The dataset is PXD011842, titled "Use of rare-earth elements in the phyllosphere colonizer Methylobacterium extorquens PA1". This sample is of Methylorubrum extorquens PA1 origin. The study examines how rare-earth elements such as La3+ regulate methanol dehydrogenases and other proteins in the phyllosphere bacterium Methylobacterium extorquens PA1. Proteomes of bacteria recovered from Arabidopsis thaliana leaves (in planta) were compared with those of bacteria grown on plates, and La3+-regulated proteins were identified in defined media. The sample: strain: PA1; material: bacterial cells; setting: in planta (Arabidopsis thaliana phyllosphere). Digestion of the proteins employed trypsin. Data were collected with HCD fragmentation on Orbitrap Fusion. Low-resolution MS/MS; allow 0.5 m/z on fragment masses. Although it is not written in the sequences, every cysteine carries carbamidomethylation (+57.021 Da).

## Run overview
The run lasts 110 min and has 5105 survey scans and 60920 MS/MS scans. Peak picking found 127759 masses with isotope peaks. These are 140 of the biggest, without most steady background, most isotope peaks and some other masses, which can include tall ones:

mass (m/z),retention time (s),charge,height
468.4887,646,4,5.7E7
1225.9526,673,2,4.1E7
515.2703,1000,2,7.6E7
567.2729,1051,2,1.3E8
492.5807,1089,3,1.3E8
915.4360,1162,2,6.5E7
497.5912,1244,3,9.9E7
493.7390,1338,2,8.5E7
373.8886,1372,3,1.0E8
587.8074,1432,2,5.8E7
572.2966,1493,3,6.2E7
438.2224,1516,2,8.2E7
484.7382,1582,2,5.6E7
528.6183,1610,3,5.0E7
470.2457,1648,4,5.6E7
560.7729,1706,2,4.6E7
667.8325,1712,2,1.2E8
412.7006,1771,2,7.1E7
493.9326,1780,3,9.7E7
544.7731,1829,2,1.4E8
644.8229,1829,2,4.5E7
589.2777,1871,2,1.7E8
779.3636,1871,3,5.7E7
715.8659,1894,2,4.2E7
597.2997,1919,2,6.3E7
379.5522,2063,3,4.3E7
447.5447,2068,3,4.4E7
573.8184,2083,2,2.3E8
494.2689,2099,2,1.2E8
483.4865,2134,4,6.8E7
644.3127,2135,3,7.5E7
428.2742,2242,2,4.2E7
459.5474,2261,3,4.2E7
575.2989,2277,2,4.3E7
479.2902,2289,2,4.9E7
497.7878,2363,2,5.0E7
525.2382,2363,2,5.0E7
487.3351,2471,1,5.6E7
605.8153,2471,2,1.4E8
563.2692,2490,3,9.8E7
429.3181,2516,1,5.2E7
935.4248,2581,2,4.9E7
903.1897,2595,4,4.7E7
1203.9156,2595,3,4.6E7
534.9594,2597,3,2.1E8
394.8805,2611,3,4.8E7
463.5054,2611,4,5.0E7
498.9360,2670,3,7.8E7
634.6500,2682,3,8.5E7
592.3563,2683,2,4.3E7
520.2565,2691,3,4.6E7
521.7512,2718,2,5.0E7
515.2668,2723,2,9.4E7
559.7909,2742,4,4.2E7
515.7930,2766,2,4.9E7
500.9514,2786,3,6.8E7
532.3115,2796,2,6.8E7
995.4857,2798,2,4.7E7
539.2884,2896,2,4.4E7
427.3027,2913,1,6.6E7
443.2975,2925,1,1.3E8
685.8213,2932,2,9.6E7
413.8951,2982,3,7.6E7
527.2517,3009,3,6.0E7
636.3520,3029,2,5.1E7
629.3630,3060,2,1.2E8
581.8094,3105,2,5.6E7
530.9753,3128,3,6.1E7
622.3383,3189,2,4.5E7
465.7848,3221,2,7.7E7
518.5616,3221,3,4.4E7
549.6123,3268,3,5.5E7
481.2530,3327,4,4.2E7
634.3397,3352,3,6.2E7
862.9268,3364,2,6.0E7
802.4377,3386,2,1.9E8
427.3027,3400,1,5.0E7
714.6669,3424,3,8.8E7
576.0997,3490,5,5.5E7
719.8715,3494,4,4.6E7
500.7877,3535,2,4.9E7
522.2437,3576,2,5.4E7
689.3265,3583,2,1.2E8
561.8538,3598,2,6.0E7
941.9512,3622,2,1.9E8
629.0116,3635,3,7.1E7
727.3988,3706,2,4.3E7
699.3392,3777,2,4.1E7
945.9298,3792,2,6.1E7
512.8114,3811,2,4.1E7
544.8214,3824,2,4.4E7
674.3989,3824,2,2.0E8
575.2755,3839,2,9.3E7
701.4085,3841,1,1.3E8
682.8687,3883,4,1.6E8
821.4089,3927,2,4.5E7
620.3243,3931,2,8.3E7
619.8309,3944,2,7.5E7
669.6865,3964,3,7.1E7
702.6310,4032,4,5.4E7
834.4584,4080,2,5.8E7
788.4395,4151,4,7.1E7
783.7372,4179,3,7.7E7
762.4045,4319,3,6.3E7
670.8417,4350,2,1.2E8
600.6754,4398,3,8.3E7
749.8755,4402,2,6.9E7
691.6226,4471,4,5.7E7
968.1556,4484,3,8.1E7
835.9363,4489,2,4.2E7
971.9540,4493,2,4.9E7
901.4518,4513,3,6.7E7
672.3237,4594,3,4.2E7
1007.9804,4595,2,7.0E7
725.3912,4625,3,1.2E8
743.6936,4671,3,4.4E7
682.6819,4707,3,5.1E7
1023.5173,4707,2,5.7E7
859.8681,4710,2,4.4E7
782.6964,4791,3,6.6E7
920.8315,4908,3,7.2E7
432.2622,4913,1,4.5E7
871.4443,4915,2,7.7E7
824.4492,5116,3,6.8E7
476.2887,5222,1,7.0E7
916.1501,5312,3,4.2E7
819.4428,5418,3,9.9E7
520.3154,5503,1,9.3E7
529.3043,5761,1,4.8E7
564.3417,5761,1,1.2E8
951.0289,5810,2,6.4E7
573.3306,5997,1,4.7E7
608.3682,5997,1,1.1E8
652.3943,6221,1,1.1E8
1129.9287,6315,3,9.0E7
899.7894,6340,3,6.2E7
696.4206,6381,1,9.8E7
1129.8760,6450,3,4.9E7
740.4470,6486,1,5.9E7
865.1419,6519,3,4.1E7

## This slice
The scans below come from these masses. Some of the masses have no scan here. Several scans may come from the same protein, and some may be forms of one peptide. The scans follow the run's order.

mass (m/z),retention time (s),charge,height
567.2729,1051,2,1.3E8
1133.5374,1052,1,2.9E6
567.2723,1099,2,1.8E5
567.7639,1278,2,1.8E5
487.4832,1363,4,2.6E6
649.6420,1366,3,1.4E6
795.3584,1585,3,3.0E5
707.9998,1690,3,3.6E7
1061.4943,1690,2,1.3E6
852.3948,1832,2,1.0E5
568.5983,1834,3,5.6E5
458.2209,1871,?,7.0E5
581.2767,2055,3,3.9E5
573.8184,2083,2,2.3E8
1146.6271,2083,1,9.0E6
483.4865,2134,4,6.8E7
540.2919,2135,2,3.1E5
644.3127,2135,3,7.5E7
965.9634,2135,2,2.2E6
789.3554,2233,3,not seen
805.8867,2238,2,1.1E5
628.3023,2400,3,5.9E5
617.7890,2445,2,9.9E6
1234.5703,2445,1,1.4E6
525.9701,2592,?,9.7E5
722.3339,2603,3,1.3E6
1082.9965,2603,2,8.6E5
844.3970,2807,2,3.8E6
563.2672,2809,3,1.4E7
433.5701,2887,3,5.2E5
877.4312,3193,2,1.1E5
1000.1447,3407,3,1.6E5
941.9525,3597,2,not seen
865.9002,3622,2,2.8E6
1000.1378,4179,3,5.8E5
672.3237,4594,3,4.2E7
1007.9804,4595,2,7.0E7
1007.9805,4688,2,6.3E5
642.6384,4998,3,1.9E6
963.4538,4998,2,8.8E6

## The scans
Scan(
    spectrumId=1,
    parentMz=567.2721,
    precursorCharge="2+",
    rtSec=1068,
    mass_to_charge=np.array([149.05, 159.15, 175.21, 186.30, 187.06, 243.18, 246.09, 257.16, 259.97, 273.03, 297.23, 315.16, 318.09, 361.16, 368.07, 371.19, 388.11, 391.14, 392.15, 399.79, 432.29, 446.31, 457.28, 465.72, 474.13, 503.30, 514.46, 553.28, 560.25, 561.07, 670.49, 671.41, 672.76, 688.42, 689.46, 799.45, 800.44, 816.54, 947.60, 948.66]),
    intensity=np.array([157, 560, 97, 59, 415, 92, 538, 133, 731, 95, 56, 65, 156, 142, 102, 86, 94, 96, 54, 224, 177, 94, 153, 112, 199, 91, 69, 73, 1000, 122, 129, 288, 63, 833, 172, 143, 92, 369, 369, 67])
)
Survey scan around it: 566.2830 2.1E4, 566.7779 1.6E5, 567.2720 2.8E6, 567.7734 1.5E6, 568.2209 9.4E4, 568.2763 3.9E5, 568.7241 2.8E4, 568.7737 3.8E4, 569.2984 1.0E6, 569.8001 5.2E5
Peptide: SVMQQGAADAR - 99%
Protein: Granule-associated protein (gap, A0A1S1P557, Methylorubrum extorquens)
Ion assignments: 159.15 = a2; 175.21 = y1; 187.06 = b2; 246.09 = y2; 318.09 = b3; 361.16 = y3; 432.29 = y4; 446.31 = b4; 474.13 = y9^2; 503.30 = y5; 560.25 = y6; 561.07 = y6 13C; 671.41 = y7-NH3; 688.42 = y7; 689.46 = y7 13C; 799.45 = y8-NH3; 800.44 = y8-NH3 13C; 816.54 = y8; 947.60 = y9; 948.66 = y9 13C

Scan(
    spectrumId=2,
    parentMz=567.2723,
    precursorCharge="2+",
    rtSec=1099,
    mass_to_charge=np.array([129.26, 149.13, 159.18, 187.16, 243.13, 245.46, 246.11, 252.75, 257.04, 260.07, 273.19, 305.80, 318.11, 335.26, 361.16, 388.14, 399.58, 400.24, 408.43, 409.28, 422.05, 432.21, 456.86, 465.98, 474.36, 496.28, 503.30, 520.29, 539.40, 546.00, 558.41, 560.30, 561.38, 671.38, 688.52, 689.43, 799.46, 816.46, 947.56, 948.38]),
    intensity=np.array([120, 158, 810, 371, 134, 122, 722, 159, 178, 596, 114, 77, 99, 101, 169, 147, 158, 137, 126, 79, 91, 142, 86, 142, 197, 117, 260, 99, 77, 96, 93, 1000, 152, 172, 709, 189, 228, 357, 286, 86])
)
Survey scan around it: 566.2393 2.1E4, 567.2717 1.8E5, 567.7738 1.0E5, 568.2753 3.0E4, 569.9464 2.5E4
Same precursor as scan 1. The peaks in common include that scan's y3, y4, y5, y6, y7, y8, y9 and y9^2.
Peptide: SVMQQGAADAR - 99%
Protein: Granule-associated protein (gap, A0A1S1P557, Methylorubrum extorquens)
Ion assignments: 159.18 = a2; 187.16 = b2; 246.11 = y2; 318.11 = b3; 361.16 = y3; 432.21 = y4; 474.36 = y9^2; 503.30 = y5; 558.41 = prec-H2O^2; 560.30 = y6; 561.38 = y6 13C; 671.38 = y7-NH3; 688.52 = y7; 689.43 = y7 13C; 816.46 = y8; 947.56 = y9; 948.38 = y9 13C

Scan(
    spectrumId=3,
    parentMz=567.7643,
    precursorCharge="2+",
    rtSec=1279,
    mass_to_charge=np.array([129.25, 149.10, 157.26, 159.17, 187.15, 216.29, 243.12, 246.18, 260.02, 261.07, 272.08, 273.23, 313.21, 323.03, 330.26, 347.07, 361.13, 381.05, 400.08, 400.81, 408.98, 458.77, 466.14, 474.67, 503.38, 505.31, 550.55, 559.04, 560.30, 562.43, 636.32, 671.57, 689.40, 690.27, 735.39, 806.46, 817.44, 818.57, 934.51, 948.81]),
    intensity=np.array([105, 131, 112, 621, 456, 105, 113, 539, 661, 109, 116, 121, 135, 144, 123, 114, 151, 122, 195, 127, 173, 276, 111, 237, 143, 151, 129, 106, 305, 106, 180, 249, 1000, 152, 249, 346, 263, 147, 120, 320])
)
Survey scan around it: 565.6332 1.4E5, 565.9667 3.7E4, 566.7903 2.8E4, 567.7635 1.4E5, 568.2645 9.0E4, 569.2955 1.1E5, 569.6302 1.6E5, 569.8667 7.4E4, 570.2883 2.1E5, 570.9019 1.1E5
Relative to scan 2, the neutral mass is about 0.98 Da heavier. Recurring here: that scan's b2, y2, y3, y5, y6 and y9^2.
Peptide: SVMQQ[Deamidated]GAADAR - 98%
Protein: Granule-associated protein (gap, A0A1S1P557, Methylorubrum extorquens)
Ion assignments: 159.17 = a2; 187.15 = b2; 246.18 = y2; 361.13 = y3; 474.67 = y9^2; 503.38 = y5; 559.04 = prec-H2O^2; 560.30 = y6; 689.40 = y7; 690.27 = y7 13C; 817.44 = y8; 818.57 = y8 13C

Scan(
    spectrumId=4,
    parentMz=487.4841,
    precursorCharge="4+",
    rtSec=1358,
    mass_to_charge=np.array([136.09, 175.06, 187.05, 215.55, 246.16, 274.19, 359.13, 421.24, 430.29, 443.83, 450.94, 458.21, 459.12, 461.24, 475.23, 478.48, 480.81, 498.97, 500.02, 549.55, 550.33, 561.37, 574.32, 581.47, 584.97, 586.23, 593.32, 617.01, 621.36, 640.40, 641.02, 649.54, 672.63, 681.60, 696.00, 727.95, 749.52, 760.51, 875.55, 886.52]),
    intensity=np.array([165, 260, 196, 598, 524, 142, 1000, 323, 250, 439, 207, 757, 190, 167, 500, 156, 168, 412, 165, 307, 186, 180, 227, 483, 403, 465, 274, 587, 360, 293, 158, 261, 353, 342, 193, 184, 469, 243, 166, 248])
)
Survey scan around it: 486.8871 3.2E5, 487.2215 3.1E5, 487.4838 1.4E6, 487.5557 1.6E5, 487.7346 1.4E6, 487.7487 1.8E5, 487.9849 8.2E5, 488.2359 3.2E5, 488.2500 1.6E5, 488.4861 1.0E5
Peptide: SRDVQEAM[Oxidation]QHQAEFVR - 99%
Protein: Granule-associated protein (gap, A0A1S1P557, Methylorubrum extorquens)
Ion assignments: 175.06 = y1; 274.19 = y2; 359.13 = b3; 421.24 = y3; 443.83 = y7^2; 458.21 = b4; 459.12 = b4 13C; 550.33 = y4; 581.47 = y9^2; 586.23 = b5; 617.01 = y10^2; 621.36 = y5; 681.60 = y11^2; 749.52 = y6; 886.52 = y7

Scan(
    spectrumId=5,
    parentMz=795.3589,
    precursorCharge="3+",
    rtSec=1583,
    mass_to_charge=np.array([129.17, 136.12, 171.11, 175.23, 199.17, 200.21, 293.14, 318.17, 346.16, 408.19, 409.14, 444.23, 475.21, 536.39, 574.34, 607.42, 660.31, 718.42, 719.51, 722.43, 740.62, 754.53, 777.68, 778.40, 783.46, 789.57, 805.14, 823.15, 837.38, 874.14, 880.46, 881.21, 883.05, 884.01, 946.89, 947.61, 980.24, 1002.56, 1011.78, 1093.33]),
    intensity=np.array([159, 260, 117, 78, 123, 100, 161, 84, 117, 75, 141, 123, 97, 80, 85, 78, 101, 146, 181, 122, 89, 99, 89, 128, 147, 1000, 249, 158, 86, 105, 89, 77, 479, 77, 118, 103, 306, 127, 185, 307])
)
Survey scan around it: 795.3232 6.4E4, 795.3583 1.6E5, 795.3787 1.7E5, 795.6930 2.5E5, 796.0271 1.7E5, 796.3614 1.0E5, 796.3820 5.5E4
Peptide: QAYEQGVETARENAN[Deamidated]DAQKSSS - 85% / QAYEQGVETAREN[Deamidated]ANDAQKSSS - 10%
These differ only in where the modification sits.
Protein: Granule-associated protein (gap, A0A1S1P557, Methylorubrum extorquens)
Ion assignments, taking the likeliest candidate: 136.12 = imm Y; 175.23 = y2-H2O; 346.16 = b3-NH3; 408.19 = y4; 475.21 = b4-NH3; 536.39 = y5; 607.42 = y6; 660.31 = b6-NH3; 722.43 = y7; 740.62 = y14^2; 789.57 = prec-H2O^3; 805.14 = y15^2; 823.15 = b15-H2O^2; 837.38 = y8; 874.14 = y17-H2O^2; 880.46 = b16-H2O^2; 881.21 = b16-NH3^2; 883.05 = y17^2; 946.89 = y18^2; 980.24 = b18-H2O^2; 1002.56 = y19-H2O^2; 1011.78 = y19^2; 1093.33 = y20^2

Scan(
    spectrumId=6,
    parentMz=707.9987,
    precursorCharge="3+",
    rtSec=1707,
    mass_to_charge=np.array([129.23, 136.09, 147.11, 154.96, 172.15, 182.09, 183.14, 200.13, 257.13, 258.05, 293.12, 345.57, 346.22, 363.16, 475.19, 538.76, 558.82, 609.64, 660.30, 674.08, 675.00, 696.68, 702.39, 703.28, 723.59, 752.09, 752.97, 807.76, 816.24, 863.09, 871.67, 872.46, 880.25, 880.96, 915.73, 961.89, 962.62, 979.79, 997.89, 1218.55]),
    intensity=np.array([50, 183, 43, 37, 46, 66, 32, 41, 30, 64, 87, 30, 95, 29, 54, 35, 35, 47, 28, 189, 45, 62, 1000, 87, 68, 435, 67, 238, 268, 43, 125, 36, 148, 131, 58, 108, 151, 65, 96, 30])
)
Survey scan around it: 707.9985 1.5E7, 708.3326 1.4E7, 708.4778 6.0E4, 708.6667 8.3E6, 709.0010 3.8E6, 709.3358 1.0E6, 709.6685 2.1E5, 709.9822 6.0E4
Against scan 5, the neutral mass is about 262.08 Da lighter. Moved by the same mass, divided by the ion's charge: scan 5's y14^2 to 609.64 (y11^2 here), y15^2 to 674.08 (y12^2 here), y17^2 to 752.09 (y14^2 here), y18^2 to 816.24 (y15^2 here), y20^2 to 961.89 (y17^2 here).
Peptide: QAYEQGVETARENANDAQK - 99%
Protein: Granule-associated protein (gap, A0A1S1P557, Methylorubrum extorquens)
Ion assignments: 136.09 = imm Y; 147.11 = y1; 172.15 = a2; 200.13 = b2; 257.13 = y2-H2O; 258.05 = y2-NH3; 346.22 = y3; 363.16 = b3; 475.19 = b4-NH3; 558.82 = y10^2; 609.64 = y11^2; 660.30 = b6-NH3; 674.08 = y12^2; 702.39 = prec-H2O^3; 723.59 = y13^2; 752.09 = y14^2; 816.24 = y15^2; 871.67 = y16-H2O^2; 961.89 = y17^2; 997.89 = y18^2

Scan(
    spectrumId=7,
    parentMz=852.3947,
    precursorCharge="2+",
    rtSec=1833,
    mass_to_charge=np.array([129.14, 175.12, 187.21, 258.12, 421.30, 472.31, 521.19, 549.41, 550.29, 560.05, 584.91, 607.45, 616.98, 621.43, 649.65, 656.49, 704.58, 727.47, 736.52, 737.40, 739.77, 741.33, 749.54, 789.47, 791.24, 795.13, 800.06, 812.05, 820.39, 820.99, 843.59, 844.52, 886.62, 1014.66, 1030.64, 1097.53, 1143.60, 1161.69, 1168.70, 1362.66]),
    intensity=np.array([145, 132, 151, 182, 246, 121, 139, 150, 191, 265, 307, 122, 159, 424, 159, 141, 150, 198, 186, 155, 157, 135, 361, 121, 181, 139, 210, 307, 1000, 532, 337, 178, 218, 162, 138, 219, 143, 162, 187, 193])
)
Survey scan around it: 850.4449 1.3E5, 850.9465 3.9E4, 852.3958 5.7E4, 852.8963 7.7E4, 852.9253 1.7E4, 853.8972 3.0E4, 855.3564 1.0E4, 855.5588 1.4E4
Relative to scan 4, this peptide measures about 243.13 Da lighter. The peaks in common include scan 4's y1, y3, y4, y5, y6, y7 and y10^2.
Peptide: DVQEAM[Oxidation]QHQAEFVR - 99%
Protein: Granule-associated protein (gap, A0A1S1P557, Methylorubrum extorquens)
Ion assignments: 175.12 = y1; 187.21 = a2; 421.30 = y3; 472.31 = b4; 550.29 = y4; 616.98 = y10^2; 621.43 = y5; 736.52 = y12-H2O^2; 749.54 = y6; 795.13 = y13^2; 843.59 = prec-H2O^2; 886.62 = y7; 1014.66 = y8; 1143.60 = y9-H2O; 1161.69 = y9

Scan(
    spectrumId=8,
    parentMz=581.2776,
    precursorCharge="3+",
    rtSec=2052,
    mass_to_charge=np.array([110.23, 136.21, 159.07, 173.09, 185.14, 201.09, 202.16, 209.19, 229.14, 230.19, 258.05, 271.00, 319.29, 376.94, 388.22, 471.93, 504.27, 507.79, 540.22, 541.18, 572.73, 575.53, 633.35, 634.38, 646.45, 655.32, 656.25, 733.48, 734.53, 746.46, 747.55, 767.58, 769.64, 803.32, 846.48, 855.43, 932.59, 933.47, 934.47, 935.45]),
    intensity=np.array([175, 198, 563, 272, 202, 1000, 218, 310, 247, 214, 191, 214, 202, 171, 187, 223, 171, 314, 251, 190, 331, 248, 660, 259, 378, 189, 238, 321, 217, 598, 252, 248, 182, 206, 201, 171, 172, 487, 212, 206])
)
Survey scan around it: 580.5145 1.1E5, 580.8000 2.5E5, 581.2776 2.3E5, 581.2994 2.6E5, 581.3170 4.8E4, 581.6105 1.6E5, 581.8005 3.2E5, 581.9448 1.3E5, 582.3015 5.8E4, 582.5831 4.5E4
Peptide: HALEGYSESLDHEVR - 99%
Protein: Putative short-chain dehydrogenase/reductase SDR (TK0001_4761, A0A2N9AVI7, Methylorubrum extorquens)
Ion assignments: 136.21 = imm Y; 209.19 = b2; 540.22 = y4; 575.53 = prec-H2O^3; 646.45 = y11^2; 655.32 = y5; 767.58 = y13^2; 803.32 = y14^2; 855.43 = y7

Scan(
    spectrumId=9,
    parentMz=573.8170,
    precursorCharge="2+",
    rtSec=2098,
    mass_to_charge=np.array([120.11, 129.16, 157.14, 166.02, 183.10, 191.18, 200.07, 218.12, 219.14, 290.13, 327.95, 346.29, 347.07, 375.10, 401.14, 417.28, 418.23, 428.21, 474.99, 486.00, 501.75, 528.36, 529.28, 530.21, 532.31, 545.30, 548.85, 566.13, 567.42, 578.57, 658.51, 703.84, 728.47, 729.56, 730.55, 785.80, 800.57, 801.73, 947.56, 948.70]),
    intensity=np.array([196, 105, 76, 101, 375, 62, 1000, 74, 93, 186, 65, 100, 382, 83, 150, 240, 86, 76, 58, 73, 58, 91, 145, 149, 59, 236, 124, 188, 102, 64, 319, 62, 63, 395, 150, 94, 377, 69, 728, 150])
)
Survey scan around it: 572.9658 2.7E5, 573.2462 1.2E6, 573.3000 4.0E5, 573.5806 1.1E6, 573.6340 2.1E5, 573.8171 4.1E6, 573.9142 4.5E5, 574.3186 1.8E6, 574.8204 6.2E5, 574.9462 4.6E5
Peptide: AQFAAIQAQAK - 99%
Protein: Granule-associated protein (gap, A0A1S1P557, Methylorubrum extorquens)
Ion assignments: 120.11 = imm F; 129.16 = y1-H2O; 183.10 = b2-NH3; 200.07 = b2; 218.12 = y2; 346.29 = y3; 347.07 = b3; 401.14 = b4-NH3; 417.28 = y4; 528.36 = y5-NH3; 545.30 = y5; 658.51 = y6; 729.56 = y7; 800.57 = y8; 801.73 = y8 13C; 947.56 = y9; 948.70 = y9 13C

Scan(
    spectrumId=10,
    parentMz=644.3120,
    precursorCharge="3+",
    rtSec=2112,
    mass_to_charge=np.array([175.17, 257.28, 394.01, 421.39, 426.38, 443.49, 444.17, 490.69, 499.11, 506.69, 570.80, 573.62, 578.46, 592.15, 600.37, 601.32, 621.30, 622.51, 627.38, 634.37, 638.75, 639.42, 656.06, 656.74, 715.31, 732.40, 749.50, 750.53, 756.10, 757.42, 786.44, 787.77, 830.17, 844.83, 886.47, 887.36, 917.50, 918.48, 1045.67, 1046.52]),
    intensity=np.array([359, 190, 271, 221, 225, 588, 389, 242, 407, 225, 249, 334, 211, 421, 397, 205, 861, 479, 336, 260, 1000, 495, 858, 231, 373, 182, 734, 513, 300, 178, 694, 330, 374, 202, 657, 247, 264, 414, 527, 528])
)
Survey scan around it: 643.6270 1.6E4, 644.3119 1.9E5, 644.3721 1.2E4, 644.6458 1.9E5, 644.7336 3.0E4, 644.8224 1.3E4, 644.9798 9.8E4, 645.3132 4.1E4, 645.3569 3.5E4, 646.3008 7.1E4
Relative to scan 4, this peptide measures about 15.99 Da lighter. Shared peaks include scan 4's y1, y3, y5, y6 and y7. Shifted by that mass, divided by the ion's charge: scan 4's y9^2 to 573.62.
Peptide: SRDVQEAMQHQAEFVR - 99%
Protein: Granule-associated protein (gap, A0A1S1P557, Methylorubrum extorquens)
Ion assignments: 175.17 = y1; 257.28 = y2-NH3; 394.01 = b7^2; 421.39 = y3; 573.62 = y9^2; 592.15 = b10^2; 621.30 = y5; 638.75 = prec-H2O^3; 656.06 = b11^2; 715.31 = b6; 732.40 = y6-NH3; 749.50 = y6; 756.10 = b13^2; 786.44 = b7; 844.83 = y14^2; 886.47 = y7; 887.36 = y7 13C; 917.50 = b8; 1045.67 = b9

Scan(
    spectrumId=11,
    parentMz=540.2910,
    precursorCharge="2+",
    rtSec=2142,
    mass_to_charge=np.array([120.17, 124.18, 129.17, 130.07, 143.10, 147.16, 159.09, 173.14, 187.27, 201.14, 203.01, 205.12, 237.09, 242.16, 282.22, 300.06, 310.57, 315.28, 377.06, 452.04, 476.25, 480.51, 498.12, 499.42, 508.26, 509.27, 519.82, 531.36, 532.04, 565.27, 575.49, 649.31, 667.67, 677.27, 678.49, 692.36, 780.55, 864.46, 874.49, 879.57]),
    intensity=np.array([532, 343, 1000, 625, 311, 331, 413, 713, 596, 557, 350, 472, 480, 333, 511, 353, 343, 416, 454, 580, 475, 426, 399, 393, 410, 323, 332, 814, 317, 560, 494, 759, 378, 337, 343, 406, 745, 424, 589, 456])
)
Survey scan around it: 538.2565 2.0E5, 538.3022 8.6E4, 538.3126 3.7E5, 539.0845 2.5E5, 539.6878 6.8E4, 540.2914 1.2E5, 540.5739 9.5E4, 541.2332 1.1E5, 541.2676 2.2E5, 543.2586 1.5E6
Peptide: LSVMGSSTAVK - 80%
Protein: Helix-turn-helix transcriptional regulator (KEC54_21495, A0AAX3WQ28, Methylorubrum extorquens), if the peptide is right
Ion assignments: 129.17 = y1-H2O; 147.16 = y1; 173.14 = a2; 201.14 = b2; 282.22 = b3-H2O; 531.36 = prec-H2O^2; 575.49 = b6; 649.31 = y7; 780.55 = y8; 879.57 = y9

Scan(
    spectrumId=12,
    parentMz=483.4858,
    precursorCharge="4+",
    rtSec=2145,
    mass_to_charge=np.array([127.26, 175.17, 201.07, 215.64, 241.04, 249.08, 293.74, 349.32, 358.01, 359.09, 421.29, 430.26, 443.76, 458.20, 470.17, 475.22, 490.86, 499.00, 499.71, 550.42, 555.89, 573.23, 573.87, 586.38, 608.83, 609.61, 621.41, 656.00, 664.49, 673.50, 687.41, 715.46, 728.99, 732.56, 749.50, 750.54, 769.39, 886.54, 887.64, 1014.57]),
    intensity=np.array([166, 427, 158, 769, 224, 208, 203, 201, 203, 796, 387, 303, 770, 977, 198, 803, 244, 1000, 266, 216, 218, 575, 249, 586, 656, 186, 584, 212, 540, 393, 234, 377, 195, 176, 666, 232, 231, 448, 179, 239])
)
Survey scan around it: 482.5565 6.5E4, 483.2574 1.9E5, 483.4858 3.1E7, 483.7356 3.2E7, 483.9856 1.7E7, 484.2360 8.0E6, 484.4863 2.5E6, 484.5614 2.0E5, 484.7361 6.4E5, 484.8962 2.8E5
The same neutral mass as scan 10, at another charge. Recurring here: scan 10's b6, b11^2, y1, y3, y5, y6, y7 and y9^2.
Peptide: SRDVQEAMQHQAEFVR - 99%
Protein: Granule-associated protein (gap, A0A1S1P557, Methylorubrum extorquens)
Ion assignments: 175.17 = y1; 293.74 = b5^2; 359.09 = b3; 421.29 = y3; 443.76 = y7^2; 458.20 = b4; 550.42 = y4; 573.23 = y9^2; 586.38 = b5; 608.83 = y10^2; 621.41 = y5; 656.00 = b11^2; 673.50 = y11^2; 687.41 = a6; 715.46 = b6; 749.50 = y6; 750.54 = y6 13C; 769.39 = b7-NH3; 886.54 = y7; 887.64 = y7 13C; 1014.57 = y8

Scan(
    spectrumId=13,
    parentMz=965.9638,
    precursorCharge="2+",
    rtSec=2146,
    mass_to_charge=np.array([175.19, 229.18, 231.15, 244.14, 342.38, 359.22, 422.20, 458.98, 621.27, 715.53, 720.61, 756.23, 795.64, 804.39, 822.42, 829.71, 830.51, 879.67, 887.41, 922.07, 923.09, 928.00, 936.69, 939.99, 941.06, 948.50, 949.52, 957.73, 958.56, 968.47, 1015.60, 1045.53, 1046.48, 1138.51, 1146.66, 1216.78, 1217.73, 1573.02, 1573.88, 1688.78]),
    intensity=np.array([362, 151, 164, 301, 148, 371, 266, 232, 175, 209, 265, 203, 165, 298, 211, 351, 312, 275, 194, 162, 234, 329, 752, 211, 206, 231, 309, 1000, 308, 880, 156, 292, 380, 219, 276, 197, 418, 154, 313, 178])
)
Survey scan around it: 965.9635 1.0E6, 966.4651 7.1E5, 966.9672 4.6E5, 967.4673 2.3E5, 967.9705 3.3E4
Same neutral mass as scan 12, in a different charge state and at about the same time. Shared peaks include that scan's b3, b6, y1 and y5.
Peptide: SRDVQEAMQHQAEFVR - 99%
Protein: Granule-associated protein (gap, A0A1S1P557, Methylorubrum extorquens)
Ion assignments: 175.19 = y1; 244.14 = b2; 342.38 = b3-NH3; 359.22 = b3; 621.27 = y5; 715.53 = b6; 829.71 = b14^2; 1045.53 = b9; 1216.78 = y10; 1573.02 = y13

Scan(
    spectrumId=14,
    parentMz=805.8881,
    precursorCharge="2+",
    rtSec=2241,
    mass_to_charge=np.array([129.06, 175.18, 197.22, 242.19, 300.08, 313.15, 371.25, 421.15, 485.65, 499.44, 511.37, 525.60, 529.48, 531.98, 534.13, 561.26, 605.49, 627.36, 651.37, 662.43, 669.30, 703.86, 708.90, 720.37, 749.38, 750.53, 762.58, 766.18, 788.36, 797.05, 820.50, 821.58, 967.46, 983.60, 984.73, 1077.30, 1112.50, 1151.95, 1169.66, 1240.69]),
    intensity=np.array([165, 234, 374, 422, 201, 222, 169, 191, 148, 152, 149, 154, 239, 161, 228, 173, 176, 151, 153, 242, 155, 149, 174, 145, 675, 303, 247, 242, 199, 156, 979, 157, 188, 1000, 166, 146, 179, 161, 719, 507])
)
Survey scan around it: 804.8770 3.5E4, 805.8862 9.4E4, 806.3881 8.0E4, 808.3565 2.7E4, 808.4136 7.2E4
Peptide: AAVEAGEYASTSEAVR - 99%
Protein: Type II toxin-antitoxin system ParD family antitoxin (KEC54_26505, A0AAX3WGM7, Methylorubrum extorquens)
Ion assignments: 175.18 = y1; 242.19 = b3; 371.25 = b4; 499.44 = b6; 561.26 = y5; 662.43 = y6; 749.38 = y7; 750.53 = y7 13C; 797.05 = prec-H2O^2; 820.50 = y8; 821.58 = y8 13C; 983.60 = y9; 984.73 = y9 13C; 1112.50 = y10; 1169.66 = y11; 1240.69 = y12

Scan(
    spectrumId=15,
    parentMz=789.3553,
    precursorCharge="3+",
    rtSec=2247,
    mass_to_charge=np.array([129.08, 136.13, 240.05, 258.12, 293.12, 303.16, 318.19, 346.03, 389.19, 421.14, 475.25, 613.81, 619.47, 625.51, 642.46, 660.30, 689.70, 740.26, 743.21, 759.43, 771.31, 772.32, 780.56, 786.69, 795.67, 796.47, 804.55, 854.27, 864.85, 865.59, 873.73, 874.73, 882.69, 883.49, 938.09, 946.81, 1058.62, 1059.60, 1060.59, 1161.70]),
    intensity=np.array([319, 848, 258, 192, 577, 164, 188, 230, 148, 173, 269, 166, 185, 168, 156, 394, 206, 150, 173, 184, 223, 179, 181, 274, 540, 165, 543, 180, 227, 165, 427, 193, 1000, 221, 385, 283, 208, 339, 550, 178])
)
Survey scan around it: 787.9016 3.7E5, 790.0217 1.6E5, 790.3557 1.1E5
Relative to scan 5, the neutral mass is about 18.01 Da lighter. Recurring here: scan 5's y14^2, y17^2 and y18^2.
Peptide: [Gln->pyro-Glu]-QAYEQGVETARENANDAQKSSS - 90%
Protein: Granule-associated protein (gap, A0A1S1P557, Methylorubrum extorquens)
Ion assignments: 136.13 = imm Y; 318.19 = a3; 346.03 = b3; 475.25 = b4; 660.30 = b6; 689.70 = y13^2; 740.26 = y14^2; 759.43 = b7; 804.55 = y15^2; 854.27 = y16^2; 882.69 = y17^2; 946.81 = y18^2; 1060.59 = b10

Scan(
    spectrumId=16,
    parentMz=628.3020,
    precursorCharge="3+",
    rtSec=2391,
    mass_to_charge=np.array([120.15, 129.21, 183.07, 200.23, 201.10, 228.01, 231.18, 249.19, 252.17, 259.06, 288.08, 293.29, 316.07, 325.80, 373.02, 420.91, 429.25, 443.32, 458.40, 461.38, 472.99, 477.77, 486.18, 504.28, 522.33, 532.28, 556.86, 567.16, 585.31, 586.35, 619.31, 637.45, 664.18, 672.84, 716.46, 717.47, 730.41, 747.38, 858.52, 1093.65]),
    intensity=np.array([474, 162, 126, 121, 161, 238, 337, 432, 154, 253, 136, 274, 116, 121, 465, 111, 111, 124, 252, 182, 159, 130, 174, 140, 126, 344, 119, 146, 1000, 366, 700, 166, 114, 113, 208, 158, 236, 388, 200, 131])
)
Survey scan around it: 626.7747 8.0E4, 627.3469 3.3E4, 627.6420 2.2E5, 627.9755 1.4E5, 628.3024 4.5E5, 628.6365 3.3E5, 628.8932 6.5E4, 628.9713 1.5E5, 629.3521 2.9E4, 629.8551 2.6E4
Peptide: EFGGLAQSAFQQSAENAK - 90%
Protein: Granule-associated protein (gap, A0A1S1P557, Methylorubrum extorquens)
Ion assignments: 120.15 = imm F; 129.21 = y1-H2O; 200.23 = y2-H2O; 201.10 = y2-NH3; 231.18 = y4^2; 249.19 = a2; 259.06 = b2-H2O; 316.07 = b3-H2O; 373.02 = b4-H2O; 443.32 = y4-H2O; 461.38 = y4; 486.18 = b5-H2O; 504.28 = b5; 532.28 = y5; 619.31 = y6; 730.41 = y7-NH3; 747.38 = y7; 1093.65 = y10

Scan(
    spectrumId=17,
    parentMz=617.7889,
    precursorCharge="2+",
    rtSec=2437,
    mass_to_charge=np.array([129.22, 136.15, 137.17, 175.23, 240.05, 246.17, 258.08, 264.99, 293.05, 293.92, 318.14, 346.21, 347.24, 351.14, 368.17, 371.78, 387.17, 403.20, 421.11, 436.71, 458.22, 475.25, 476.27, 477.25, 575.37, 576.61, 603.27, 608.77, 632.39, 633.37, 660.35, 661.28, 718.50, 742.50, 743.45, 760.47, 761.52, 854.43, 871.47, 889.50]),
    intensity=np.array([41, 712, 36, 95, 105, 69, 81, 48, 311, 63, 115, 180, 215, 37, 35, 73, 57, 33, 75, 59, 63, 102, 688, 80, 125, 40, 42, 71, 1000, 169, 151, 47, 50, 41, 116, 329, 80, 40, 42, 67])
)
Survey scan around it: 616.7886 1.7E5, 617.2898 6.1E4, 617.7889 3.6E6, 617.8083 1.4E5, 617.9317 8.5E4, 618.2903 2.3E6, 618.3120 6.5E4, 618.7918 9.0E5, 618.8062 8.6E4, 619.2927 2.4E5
Against scan 15, the neutral mass is about 1131.48 Da lighter. Recurring here: that scan's b3, b4 and b6.
Peptide: [Gln->pyro-Glu]-QAYEQGVETAR - 99%
Protein: Granule-associated protein (gap, A0A1S1P557, Methylorubrum extorquens)
Ion assignments: 136.15 = imm Y; 175.23 = y1; 246.17 = y2; 318.14 = a3; 346.21 = b3; 347.24 = y3; 458.22 = b4-NH3; 475.25 = b4; 476.27 = y4; 477.25 = y4 13C; 575.37 = y5; 603.27 = b5; 608.77 = prec-H2O^2; 632.39 = y6; 633.37 = y6 13C; 660.35 = b6; 661.28 = b6 13C; 743.45 = y7-NH3; 760.47 = y7; 761.52 = y7 13C; 889.50 = y8

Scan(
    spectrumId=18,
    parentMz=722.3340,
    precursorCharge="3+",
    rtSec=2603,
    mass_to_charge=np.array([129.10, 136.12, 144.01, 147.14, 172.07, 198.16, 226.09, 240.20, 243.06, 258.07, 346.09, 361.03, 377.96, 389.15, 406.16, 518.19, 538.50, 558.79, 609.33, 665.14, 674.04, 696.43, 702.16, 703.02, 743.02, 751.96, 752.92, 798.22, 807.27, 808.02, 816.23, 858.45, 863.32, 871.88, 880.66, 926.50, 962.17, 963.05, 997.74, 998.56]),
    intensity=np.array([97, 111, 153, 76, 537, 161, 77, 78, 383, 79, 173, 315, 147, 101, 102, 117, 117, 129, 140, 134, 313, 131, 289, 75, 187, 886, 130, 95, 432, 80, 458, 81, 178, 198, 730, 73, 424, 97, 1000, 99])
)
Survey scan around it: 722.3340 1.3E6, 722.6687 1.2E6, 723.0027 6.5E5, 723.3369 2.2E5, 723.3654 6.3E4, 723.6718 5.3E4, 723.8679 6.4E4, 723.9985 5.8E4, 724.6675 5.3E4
Against scan 6, this peptide measures about 43.01 Da heavier. Recurring here: that scan's y3, y10^2, y11^2, y12^2, y14^2, y15^2, y17^2 and y18^2. Moved by the same mass: scan 6's b2 to 243.06, b3 to 406.16.
Peptide: [Carbamyl]-QAYEQGVETARENANDAQK - 90%
Protein: Granule-associated protein (gap, A0A1S1P557, Methylorubrum extorquens)
Ion assignments: 129.10 = y1-H2O; 136.12 = imm Y; 144.01 = a1; 147.14 = y1; 172.07 = b1; 226.09 = b2-NH3; 243.06 = b2; 258.07 = y2-NH3; 346.09 = y3; 389.15 = b3-NH3; 406.16 = b3; 518.19 = b4-NH3; 558.79 = y10^2; 609.33 = y11^2; 674.04 = y12^2; 702.16 = b6-H2O; 703.02 = b6-H2O 13C; 743.02 = y14-H2O^2; 751.96 = y14^2; 816.23 = y15^2; 880.66 = y16^2; 962.17 = y17^2; 997.74 = y18^2

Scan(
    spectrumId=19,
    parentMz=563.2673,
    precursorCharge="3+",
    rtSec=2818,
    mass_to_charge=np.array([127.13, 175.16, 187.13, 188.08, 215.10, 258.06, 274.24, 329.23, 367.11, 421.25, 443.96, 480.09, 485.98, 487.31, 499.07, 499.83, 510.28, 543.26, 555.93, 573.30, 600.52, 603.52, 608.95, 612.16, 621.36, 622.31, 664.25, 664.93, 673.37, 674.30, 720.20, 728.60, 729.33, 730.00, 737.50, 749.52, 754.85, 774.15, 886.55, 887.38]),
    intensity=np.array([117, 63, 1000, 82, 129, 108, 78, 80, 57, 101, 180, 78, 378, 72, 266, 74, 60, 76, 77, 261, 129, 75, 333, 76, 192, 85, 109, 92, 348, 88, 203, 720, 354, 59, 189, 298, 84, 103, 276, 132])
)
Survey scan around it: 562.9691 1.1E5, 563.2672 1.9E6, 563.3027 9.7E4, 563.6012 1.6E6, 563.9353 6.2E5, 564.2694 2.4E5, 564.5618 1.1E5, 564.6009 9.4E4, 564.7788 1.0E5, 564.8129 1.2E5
Compared with scan 7, the neutral mass is about 15.99 Da lighter. Shared peaks include scan 7's y1, y3, y5, y6 and y7. Shifted by that mass, divided by the ion's charge: scan 7's y10^2 to 608.95.
Peptide: DVQEAMQHQAEFVR - 99%
Protein: Granule-associated protein (gap, A0A1S1P557, Methylorubrum extorquens)
Ion assignments: 175.16 = y1; 187.13 = a2; 215.10 = b2; 274.24 = y2; 421.25 = y3; 443.96 = y7^2; 543.26 = b5; 573.30 = y9^2; 608.95 = y10^2; 621.36 = y5; 622.31 = y5 13C; 673.37 = y11^2; 728.60 = y12-H2O^2; 737.50 = y12^2; 749.52 = y6; 886.55 = y7; 887.38 = y7 13C

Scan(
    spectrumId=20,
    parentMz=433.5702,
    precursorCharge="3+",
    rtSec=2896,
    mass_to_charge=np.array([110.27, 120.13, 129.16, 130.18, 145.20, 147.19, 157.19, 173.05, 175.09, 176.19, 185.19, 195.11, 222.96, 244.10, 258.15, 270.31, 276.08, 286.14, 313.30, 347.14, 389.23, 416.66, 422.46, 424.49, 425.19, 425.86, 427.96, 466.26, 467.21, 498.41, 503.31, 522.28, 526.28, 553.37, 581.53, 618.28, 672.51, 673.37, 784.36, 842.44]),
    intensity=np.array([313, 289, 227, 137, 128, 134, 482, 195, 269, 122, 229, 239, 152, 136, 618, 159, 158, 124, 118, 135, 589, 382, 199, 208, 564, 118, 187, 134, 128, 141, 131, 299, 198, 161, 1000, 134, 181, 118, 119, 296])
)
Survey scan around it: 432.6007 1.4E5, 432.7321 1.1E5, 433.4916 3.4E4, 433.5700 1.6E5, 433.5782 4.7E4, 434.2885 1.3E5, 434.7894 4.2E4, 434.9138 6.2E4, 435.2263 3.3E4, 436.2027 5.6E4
Peptide: HGVLDFDALRR - 99%
Protein: Type II toxin-antitoxin system ParD family antitoxin (KEC54_26505, A0AAX3WGM7, Methylorubrum extorquens)
Ion assignments: 110.27 = imm H; 120.13 = imm F; 157.19 = y1-H2O; 175.09 = y1; 195.11 = b2; 222.96 = y3^2; 258.15 = y4^2; 276.08 = b3-H2O; 313.30 = y2-H2O; 389.23 = y6^2; 498.41 = y4-NH3; 503.31 = y8^2; 522.28 = b5; 581.53 = y10^2; 784.36 = b7

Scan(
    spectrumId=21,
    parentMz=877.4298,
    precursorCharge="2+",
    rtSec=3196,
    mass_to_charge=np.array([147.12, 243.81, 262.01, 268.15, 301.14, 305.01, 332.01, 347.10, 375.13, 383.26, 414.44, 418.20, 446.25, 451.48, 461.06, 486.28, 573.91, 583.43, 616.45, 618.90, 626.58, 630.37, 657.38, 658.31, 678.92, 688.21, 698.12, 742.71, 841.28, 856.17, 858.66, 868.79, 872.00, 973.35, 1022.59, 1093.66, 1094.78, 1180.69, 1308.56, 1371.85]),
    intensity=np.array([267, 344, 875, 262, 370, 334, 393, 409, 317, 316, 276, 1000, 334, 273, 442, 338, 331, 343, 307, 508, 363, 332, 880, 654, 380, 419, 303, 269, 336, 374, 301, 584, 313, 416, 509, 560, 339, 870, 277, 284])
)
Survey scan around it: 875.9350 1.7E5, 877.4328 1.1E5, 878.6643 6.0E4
Relative to scan 16, this peptide measures about 129.04 Da lighter. Recurring here: that scan's y4 and y10. Moved by the same mass: that scan's b5 to 375.13 (b4 here).
Peptide: FGGLAQSAFQQSAENAK - 99%
Protein: Granule-associated protein (gap, A0A1S1P557, Methylorubrum extorquens)
Ion assignments: 147.12 = y1; 262.01 = b3; 332.01 = y3; 375.13 = b4; 446.25 = b5; 461.06 = y4; 868.79 = prec-H2O^2; 1022.59 = y9; 1093.66 = y10; 1094.78 = y10 13C; 1180.69 = y11; 1308.56 = y12

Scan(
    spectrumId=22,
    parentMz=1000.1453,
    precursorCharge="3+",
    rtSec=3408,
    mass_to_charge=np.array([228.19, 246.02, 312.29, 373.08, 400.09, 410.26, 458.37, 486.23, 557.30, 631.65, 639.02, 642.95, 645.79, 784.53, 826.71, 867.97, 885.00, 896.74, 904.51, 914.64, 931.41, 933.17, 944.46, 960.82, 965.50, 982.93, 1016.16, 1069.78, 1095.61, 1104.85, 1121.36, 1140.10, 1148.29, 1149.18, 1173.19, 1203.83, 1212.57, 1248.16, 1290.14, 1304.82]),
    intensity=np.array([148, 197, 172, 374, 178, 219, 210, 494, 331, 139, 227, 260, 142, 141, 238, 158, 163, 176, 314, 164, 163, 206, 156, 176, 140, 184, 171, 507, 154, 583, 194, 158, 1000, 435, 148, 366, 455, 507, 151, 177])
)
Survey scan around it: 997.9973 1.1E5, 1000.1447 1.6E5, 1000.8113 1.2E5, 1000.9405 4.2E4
Peptide: EFGGLAQSAFQQSAENAKSVMQ[Deamidated]QGAADAR - 30% / EFGGLAQSAFQQSAEN[Deamidated]AKSVMQQGAADAR - 20% / EFGGLAQSAFQQSAENAKSVMQQ[Deamidated]GAADAR - 15% / EFGGLAQSAFQQSAENAKSVMQQGAADAR with an M+1 precursor - 15%
A deamidated peptide is hard to tell from a heavier isotope of the unmodified one.
Protein: Granule-associated protein (gap, A0A1S1P557, Methylorubrum extorquens), if the peptide is right
Ion assignments, taking the likeliest candidate: 228.19 = y2-H2O; 246.02 = y2; 373.08 = b4-H2O; 486.23 = b5-H2O or y5-NH3; 557.30 = b6-H2O; 867.97 = y17^2; 931.41 = y9-NH3; 933.17 = b18^2; 1069.78 = y20^2; 1104.85 = y21^2; 1148.29 = y22^2; 1212.57 = y23^2; 1248.16 = y24^2; 1304.82 = y25^2

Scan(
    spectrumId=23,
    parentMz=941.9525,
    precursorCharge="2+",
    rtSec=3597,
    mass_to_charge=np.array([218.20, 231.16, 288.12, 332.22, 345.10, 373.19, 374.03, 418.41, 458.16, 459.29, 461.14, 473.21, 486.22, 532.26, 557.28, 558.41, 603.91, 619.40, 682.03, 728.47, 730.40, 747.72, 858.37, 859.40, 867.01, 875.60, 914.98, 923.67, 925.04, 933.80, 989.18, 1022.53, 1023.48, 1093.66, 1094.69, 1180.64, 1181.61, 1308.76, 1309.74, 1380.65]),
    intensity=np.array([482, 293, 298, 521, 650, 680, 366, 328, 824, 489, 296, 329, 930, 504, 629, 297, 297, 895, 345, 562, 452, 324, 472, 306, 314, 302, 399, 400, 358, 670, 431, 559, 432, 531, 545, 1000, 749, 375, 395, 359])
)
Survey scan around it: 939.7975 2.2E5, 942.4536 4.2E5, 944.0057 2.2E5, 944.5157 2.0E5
The same neutral mass as scan 16, at another charge, but 20 min later. Recurring here: that scan's y4, y5, y6 and y10.
Peptide: EFGGLAQSAFQQSAENAK - 99%
Protein: Granule-associated protein (gap, A0A1S1P557, Methylorubrum extorquens)
Ion assignments: 218.20 = y2; 332.22 = y3; 373.19 = b4-H2O; 461.14 = y4; 486.22 = b5-H2O; 532.26 = y5; 557.28 = b6-H2O; 558.41 = b6-H2O 13C; 619.40 = y6; 875.60 = y8; 1022.53 = y9; 1023.48 = y9 13C; 1093.66 = y10; 1180.64 = y11; 1181.61 = y11 13C; 1308.76 = y12

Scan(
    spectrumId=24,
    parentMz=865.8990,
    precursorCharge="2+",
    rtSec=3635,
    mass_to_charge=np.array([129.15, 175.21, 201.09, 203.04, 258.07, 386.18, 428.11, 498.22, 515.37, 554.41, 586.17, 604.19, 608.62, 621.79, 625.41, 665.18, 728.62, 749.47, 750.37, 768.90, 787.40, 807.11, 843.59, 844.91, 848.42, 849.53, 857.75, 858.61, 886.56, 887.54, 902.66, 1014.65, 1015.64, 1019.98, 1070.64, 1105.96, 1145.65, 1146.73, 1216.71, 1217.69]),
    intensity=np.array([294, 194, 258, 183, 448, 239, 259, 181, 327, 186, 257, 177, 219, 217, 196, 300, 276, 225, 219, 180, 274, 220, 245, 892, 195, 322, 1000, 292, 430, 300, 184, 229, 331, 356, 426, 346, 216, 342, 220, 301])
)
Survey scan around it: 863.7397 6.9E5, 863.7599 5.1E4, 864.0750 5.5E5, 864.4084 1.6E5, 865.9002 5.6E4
Against scan 19, this peptide measures about 43.00 Da heavier. The peaks in common include scan 19's y1, y6 and y7. Moved by the same mass: scan 19's b2 to 258.07, b5 to 586.17.
Peptide: [Carbamyl]-DVQEAMQHQAEFVR - 65%
Protein: Granule-associated protein (gap, A0A1S1P557, Methylorubrum extorquens), if the peptide is right
Ion assignments: 175.21 = y1; 258.07 = b2; 386.18 = b3; 498.22 = b4-NH3; 515.37 = b4; 586.17 = b5; 728.62 = y12-H2O^2; 749.47 = y6; 857.75 = prec-NH3^2; 886.56 = y7; 887.54 = y7 13C; 1014.65 = y8; 1145.65 = y9; 1216.71 = y10

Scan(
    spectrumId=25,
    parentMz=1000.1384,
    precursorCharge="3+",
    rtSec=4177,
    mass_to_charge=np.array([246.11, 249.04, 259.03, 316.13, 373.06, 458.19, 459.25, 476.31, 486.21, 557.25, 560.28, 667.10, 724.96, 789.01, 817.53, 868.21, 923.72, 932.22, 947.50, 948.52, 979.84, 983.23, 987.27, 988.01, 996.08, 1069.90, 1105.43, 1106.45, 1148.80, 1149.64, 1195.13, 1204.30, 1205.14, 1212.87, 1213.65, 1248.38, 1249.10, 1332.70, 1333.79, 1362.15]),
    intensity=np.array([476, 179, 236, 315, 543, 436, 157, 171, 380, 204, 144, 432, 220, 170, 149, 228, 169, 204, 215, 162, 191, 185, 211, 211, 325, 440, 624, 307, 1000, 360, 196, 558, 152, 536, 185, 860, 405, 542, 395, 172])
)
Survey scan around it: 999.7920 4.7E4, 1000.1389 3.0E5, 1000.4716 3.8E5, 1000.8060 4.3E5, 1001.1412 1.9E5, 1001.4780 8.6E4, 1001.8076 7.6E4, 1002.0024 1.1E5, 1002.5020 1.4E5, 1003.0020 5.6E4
Peptide: EFGGLAQSAFQQSAENAKSVMQ[Deamidated]QGAADAR - 35% / EFGGLAQSAFQQSAEN[Deamidated]AKSVMQQGAADAR - 30% / EFGGLAQSAFQQSAENAKSVMQQ[Deamidated]GAADAR - 25%
These differ only in where the modification sits.
Protein: Granule-associated protein (gap, A0A1S1P557, Methylorubrum extorquens)
Ion assignments, taking the likeliest candidate: 246.11 = y2; 249.04 = a2; 259.03 = b2-H2O; 316.13 = b3-H2O; 476.31 = a5; 486.21 = b5-H2O or y5-NH3; 557.25 = b6-H2O; 560.28 = y6; 789.01 = y15^2; 817.53 = y8; 868.21 = y17^2; 932.22 = y18^2; 987.27 = y19-H2O^2 or y19-NH3^2; 996.08 = y19^2; 1069.90 = y20^2; 1105.43 = y21^2; 1148.80 = y22^2; 1212.87 = y23^2; 1248.38 = y24^2 or b24^2

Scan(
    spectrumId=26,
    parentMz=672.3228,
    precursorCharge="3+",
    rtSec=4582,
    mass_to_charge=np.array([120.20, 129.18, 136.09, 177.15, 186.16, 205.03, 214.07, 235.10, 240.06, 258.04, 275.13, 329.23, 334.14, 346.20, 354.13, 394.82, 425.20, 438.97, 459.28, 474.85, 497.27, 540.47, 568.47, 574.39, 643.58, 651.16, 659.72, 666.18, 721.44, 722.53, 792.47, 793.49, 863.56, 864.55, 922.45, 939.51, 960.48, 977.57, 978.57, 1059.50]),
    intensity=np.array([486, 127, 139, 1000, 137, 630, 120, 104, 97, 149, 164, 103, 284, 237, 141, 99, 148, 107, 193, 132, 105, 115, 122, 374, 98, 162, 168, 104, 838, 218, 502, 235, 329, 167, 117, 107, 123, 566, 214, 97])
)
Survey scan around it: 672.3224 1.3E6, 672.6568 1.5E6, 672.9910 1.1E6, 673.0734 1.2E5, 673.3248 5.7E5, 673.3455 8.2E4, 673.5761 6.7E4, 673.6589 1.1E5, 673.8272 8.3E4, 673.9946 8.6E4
Peptide: GFEYAEQNVNAAFDLAQK - 99%
Protein: Granule-associated protein (gap, A0A1S1P557, Methylorubrum extorquens)
Ion assignments: 120.20 = imm F; 136.09 = imm Y; 177.15 = a2; 205.03 = b2; 275.13 = y2; 329.23 = y3-NH3; 334.14 = b3; 346.20 = y3; 459.28 = y4; 497.27 = b4; 574.39 = y5; 659.72 = y12^2; 721.44 = y6; 722.53 = y6 13C; 792.47 = y7; 793.49 = y7 13C; 863.56 = y8; 864.55 = y8 13C; 922.45 = b8-NH3; 939.51 = b8; 960.48 = y9-NH3; 977.57 = y9; 978.57 = y9 13C

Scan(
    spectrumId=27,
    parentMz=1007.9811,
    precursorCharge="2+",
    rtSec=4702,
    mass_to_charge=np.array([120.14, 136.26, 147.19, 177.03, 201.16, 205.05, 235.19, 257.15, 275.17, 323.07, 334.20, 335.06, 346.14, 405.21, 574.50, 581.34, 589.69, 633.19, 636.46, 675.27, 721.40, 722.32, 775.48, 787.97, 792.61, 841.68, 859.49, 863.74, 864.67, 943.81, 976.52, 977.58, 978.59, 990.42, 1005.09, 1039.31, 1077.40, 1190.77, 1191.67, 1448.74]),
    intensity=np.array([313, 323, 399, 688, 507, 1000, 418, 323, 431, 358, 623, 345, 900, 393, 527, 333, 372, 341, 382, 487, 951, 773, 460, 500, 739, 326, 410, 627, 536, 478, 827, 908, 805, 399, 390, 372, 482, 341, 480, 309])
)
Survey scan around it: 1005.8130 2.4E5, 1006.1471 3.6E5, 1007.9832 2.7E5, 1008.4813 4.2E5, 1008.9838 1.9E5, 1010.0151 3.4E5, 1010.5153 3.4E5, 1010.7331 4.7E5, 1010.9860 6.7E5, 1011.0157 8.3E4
Same neutral mass as scan 26, at another charge, but 2 min later. The peaks in common include scan 26's b3, y2, y3, y5, y6, y7, y8 and y9.
Peptide: GFEYAEQNVNAAFDLAQK - 99%
Protein: Granule-associated protein (gap, A0A1S1P557, Methylorubrum extorquens)
Ion assignments: 120.14 = imm F; 136.26 = imm Y; 147.19 = y1; 177.03 = a2; 205.05 = b2; 257.15 = y2-H2O; 275.17 = y2; 334.20 = b3; 346.14 = y3; 574.50 = y5; 721.40 = y6; 792.61 = y7; 841.68 = y15^2; 863.74 = y8; 977.58 = y9; 1190.77 = y11

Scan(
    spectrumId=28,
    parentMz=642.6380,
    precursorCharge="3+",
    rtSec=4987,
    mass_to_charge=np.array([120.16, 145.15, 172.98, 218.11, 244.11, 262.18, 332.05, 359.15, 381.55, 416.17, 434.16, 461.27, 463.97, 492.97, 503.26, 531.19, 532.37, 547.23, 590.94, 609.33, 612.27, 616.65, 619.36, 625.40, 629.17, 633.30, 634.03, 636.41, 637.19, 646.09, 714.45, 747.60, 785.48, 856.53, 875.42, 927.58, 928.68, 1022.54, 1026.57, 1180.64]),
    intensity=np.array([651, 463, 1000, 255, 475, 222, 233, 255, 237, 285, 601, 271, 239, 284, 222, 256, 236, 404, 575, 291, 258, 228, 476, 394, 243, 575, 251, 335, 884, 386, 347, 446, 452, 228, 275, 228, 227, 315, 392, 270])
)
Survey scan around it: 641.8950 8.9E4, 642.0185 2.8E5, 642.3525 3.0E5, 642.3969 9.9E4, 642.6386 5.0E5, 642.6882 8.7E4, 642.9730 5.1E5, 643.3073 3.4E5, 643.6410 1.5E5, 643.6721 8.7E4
Relative to scan 23, this peptide measures about 43.00 Da heavier. Recurring here: that scan's y2, y4, y6, y8, y9 and y11.
Peptide: [Carbamyl]-EFGGLAQSAFQQSAENAK - 90%
Protein: Granule-associated protein (gap, A0A1S1P557, Methylorubrum extorquens)
Ion assignments: 120.16 = imm F; 145.15 = a1; 172.98 = b1; 218.11 = y2; 359.15 = b3-H2O; 416.17 = b4-H2O; 434.16 = b4; 461.27 = y4; 547.23 = b5; 590.94 = y11^2; 619.36 = y6; 875.42 = y8; 1022.54 = y9; 1180.64 = y11

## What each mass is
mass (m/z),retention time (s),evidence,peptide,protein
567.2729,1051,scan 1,SVMQQGAADAR,gap
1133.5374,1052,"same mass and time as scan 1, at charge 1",SVMQQGAADAR,gap
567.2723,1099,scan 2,SVMQQGAADAR,gap
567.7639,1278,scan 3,SVMQQ[Deamidated]GAADAR,gap
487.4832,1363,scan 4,SRDVQEAM[Oxidation]QHQAEFVR,gap
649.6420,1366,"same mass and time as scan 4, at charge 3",SRDVQEAM[Oxidation]QHQAEFVR,gap
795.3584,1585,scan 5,QAYEQGVETARENAN[Deamidated]DAQKSSS (site uncertain),gap
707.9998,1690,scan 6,QAYEQGVETARENANDAQK,gap
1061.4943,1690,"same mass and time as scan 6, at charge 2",QAYEQGVETARENANDAQK,gap
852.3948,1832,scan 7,DVQEAM[Oxidation]QHQAEFVR,gap
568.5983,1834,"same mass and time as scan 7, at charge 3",DVQEAM[Oxidation]QHQAEFVR,gap
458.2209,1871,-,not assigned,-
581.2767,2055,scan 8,HALEGYSESLDHEVR,Putative short-chain dehydrogenase/reductase SDR (A0A2N9AVI7)
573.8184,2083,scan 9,AQFAAIQAQAK,gap
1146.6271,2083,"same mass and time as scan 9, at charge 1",AQFAAIQAQAK,gap
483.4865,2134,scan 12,SRDVQEAMQHQAEFVR,gap
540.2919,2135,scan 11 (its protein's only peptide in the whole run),LSVMGSSTAVK (uncertain),"Helix-turn-helix transcriptional regulator (A0AAX3WQ28), if the peptide is right (rests on one peptide)"
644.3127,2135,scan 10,SRDVQEAMQHQAEFVR,gap
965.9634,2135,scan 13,SRDVQEAMQHQAEFVR,gap
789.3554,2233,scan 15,[Gln->pyro-Glu]-QAYEQGVETARENANDAQKSSS,gap
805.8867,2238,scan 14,AAVEAGEYASTSEAVR,Type II toxin-antitoxin system ParD family antitoxin (A0AAX3WGM7)
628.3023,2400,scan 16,EFGGLAQSAFQQSAENAK,gap
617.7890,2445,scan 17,[Gln->pyro-Glu]-QAYEQGVETAR,gap
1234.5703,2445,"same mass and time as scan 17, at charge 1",[Gln->pyro-Glu]-QAYEQGVETAR,gap
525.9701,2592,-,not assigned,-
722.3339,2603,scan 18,[Carbamyl]-QAYEQGVETARENANDAQK,gap
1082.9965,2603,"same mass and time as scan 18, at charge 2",[Carbamyl]-QAYEQGVETARENANDAQK,gap
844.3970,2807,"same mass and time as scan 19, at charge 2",DVQEAMQHQAEFVR,gap
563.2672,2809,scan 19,DVQEAMQHQAEFVR,gap
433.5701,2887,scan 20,HGVLDFDALRR,Type II toxin-antitoxin system ParD family antitoxin (A0AAX3WGM7)
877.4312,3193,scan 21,FGGLAQSAFQQSAENAK,gap
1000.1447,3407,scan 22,EFGGLAQSAFQQSAENAKSVMQ[Deamidated]QGAADAR (only a guess),"gap, if the peptide is right"
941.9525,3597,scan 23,EFGGLAQSAFQQSAENAK,gap
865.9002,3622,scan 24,[Carbamyl]-DVQEAMQHQAEFVR (uncertain),"gap, if the peptide is right"
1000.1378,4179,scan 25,EFGGLAQSAFQQSAENAKSVMQ[Deamidated]QGAADAR (site uncertain),gap
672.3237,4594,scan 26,GFEYAEQNVNAAFDLAQK,gap
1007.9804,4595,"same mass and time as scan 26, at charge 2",GFEYAEQNVNAAFDLAQK,gap
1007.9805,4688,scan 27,GFEYAEQNVNAAFDLAQK,gap
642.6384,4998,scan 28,[Carbamyl]-EFGGLAQSAFQQSAENAK,gap
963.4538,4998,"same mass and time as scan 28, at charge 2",[Carbamyl]-EFGGLAQSAFQQSAENAK,gap

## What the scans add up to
- Scans 1, 2, 3, 4, 5, 6, 7, 9, 10, 12, 13, 15, 16, 17, 18, 19, 21, 23, 25, 26, 27 and 28: 11 peptides of Granule-associated protein (gap, A0A1S1P557, Methylorubrum extorquens). These scans cover residues 60-77 and 81-158 of its 158 residues. Scans 22 and 24 may belong here too.
- Scans 14 and 20: 2 peptides of Type II toxin-antitoxin system ParD family antitoxin (KEC54_26505, A0AAX3WGM7, Methylorubrum extorquens). These scans cover residues 29-44 and 77-87 of its 104 residues.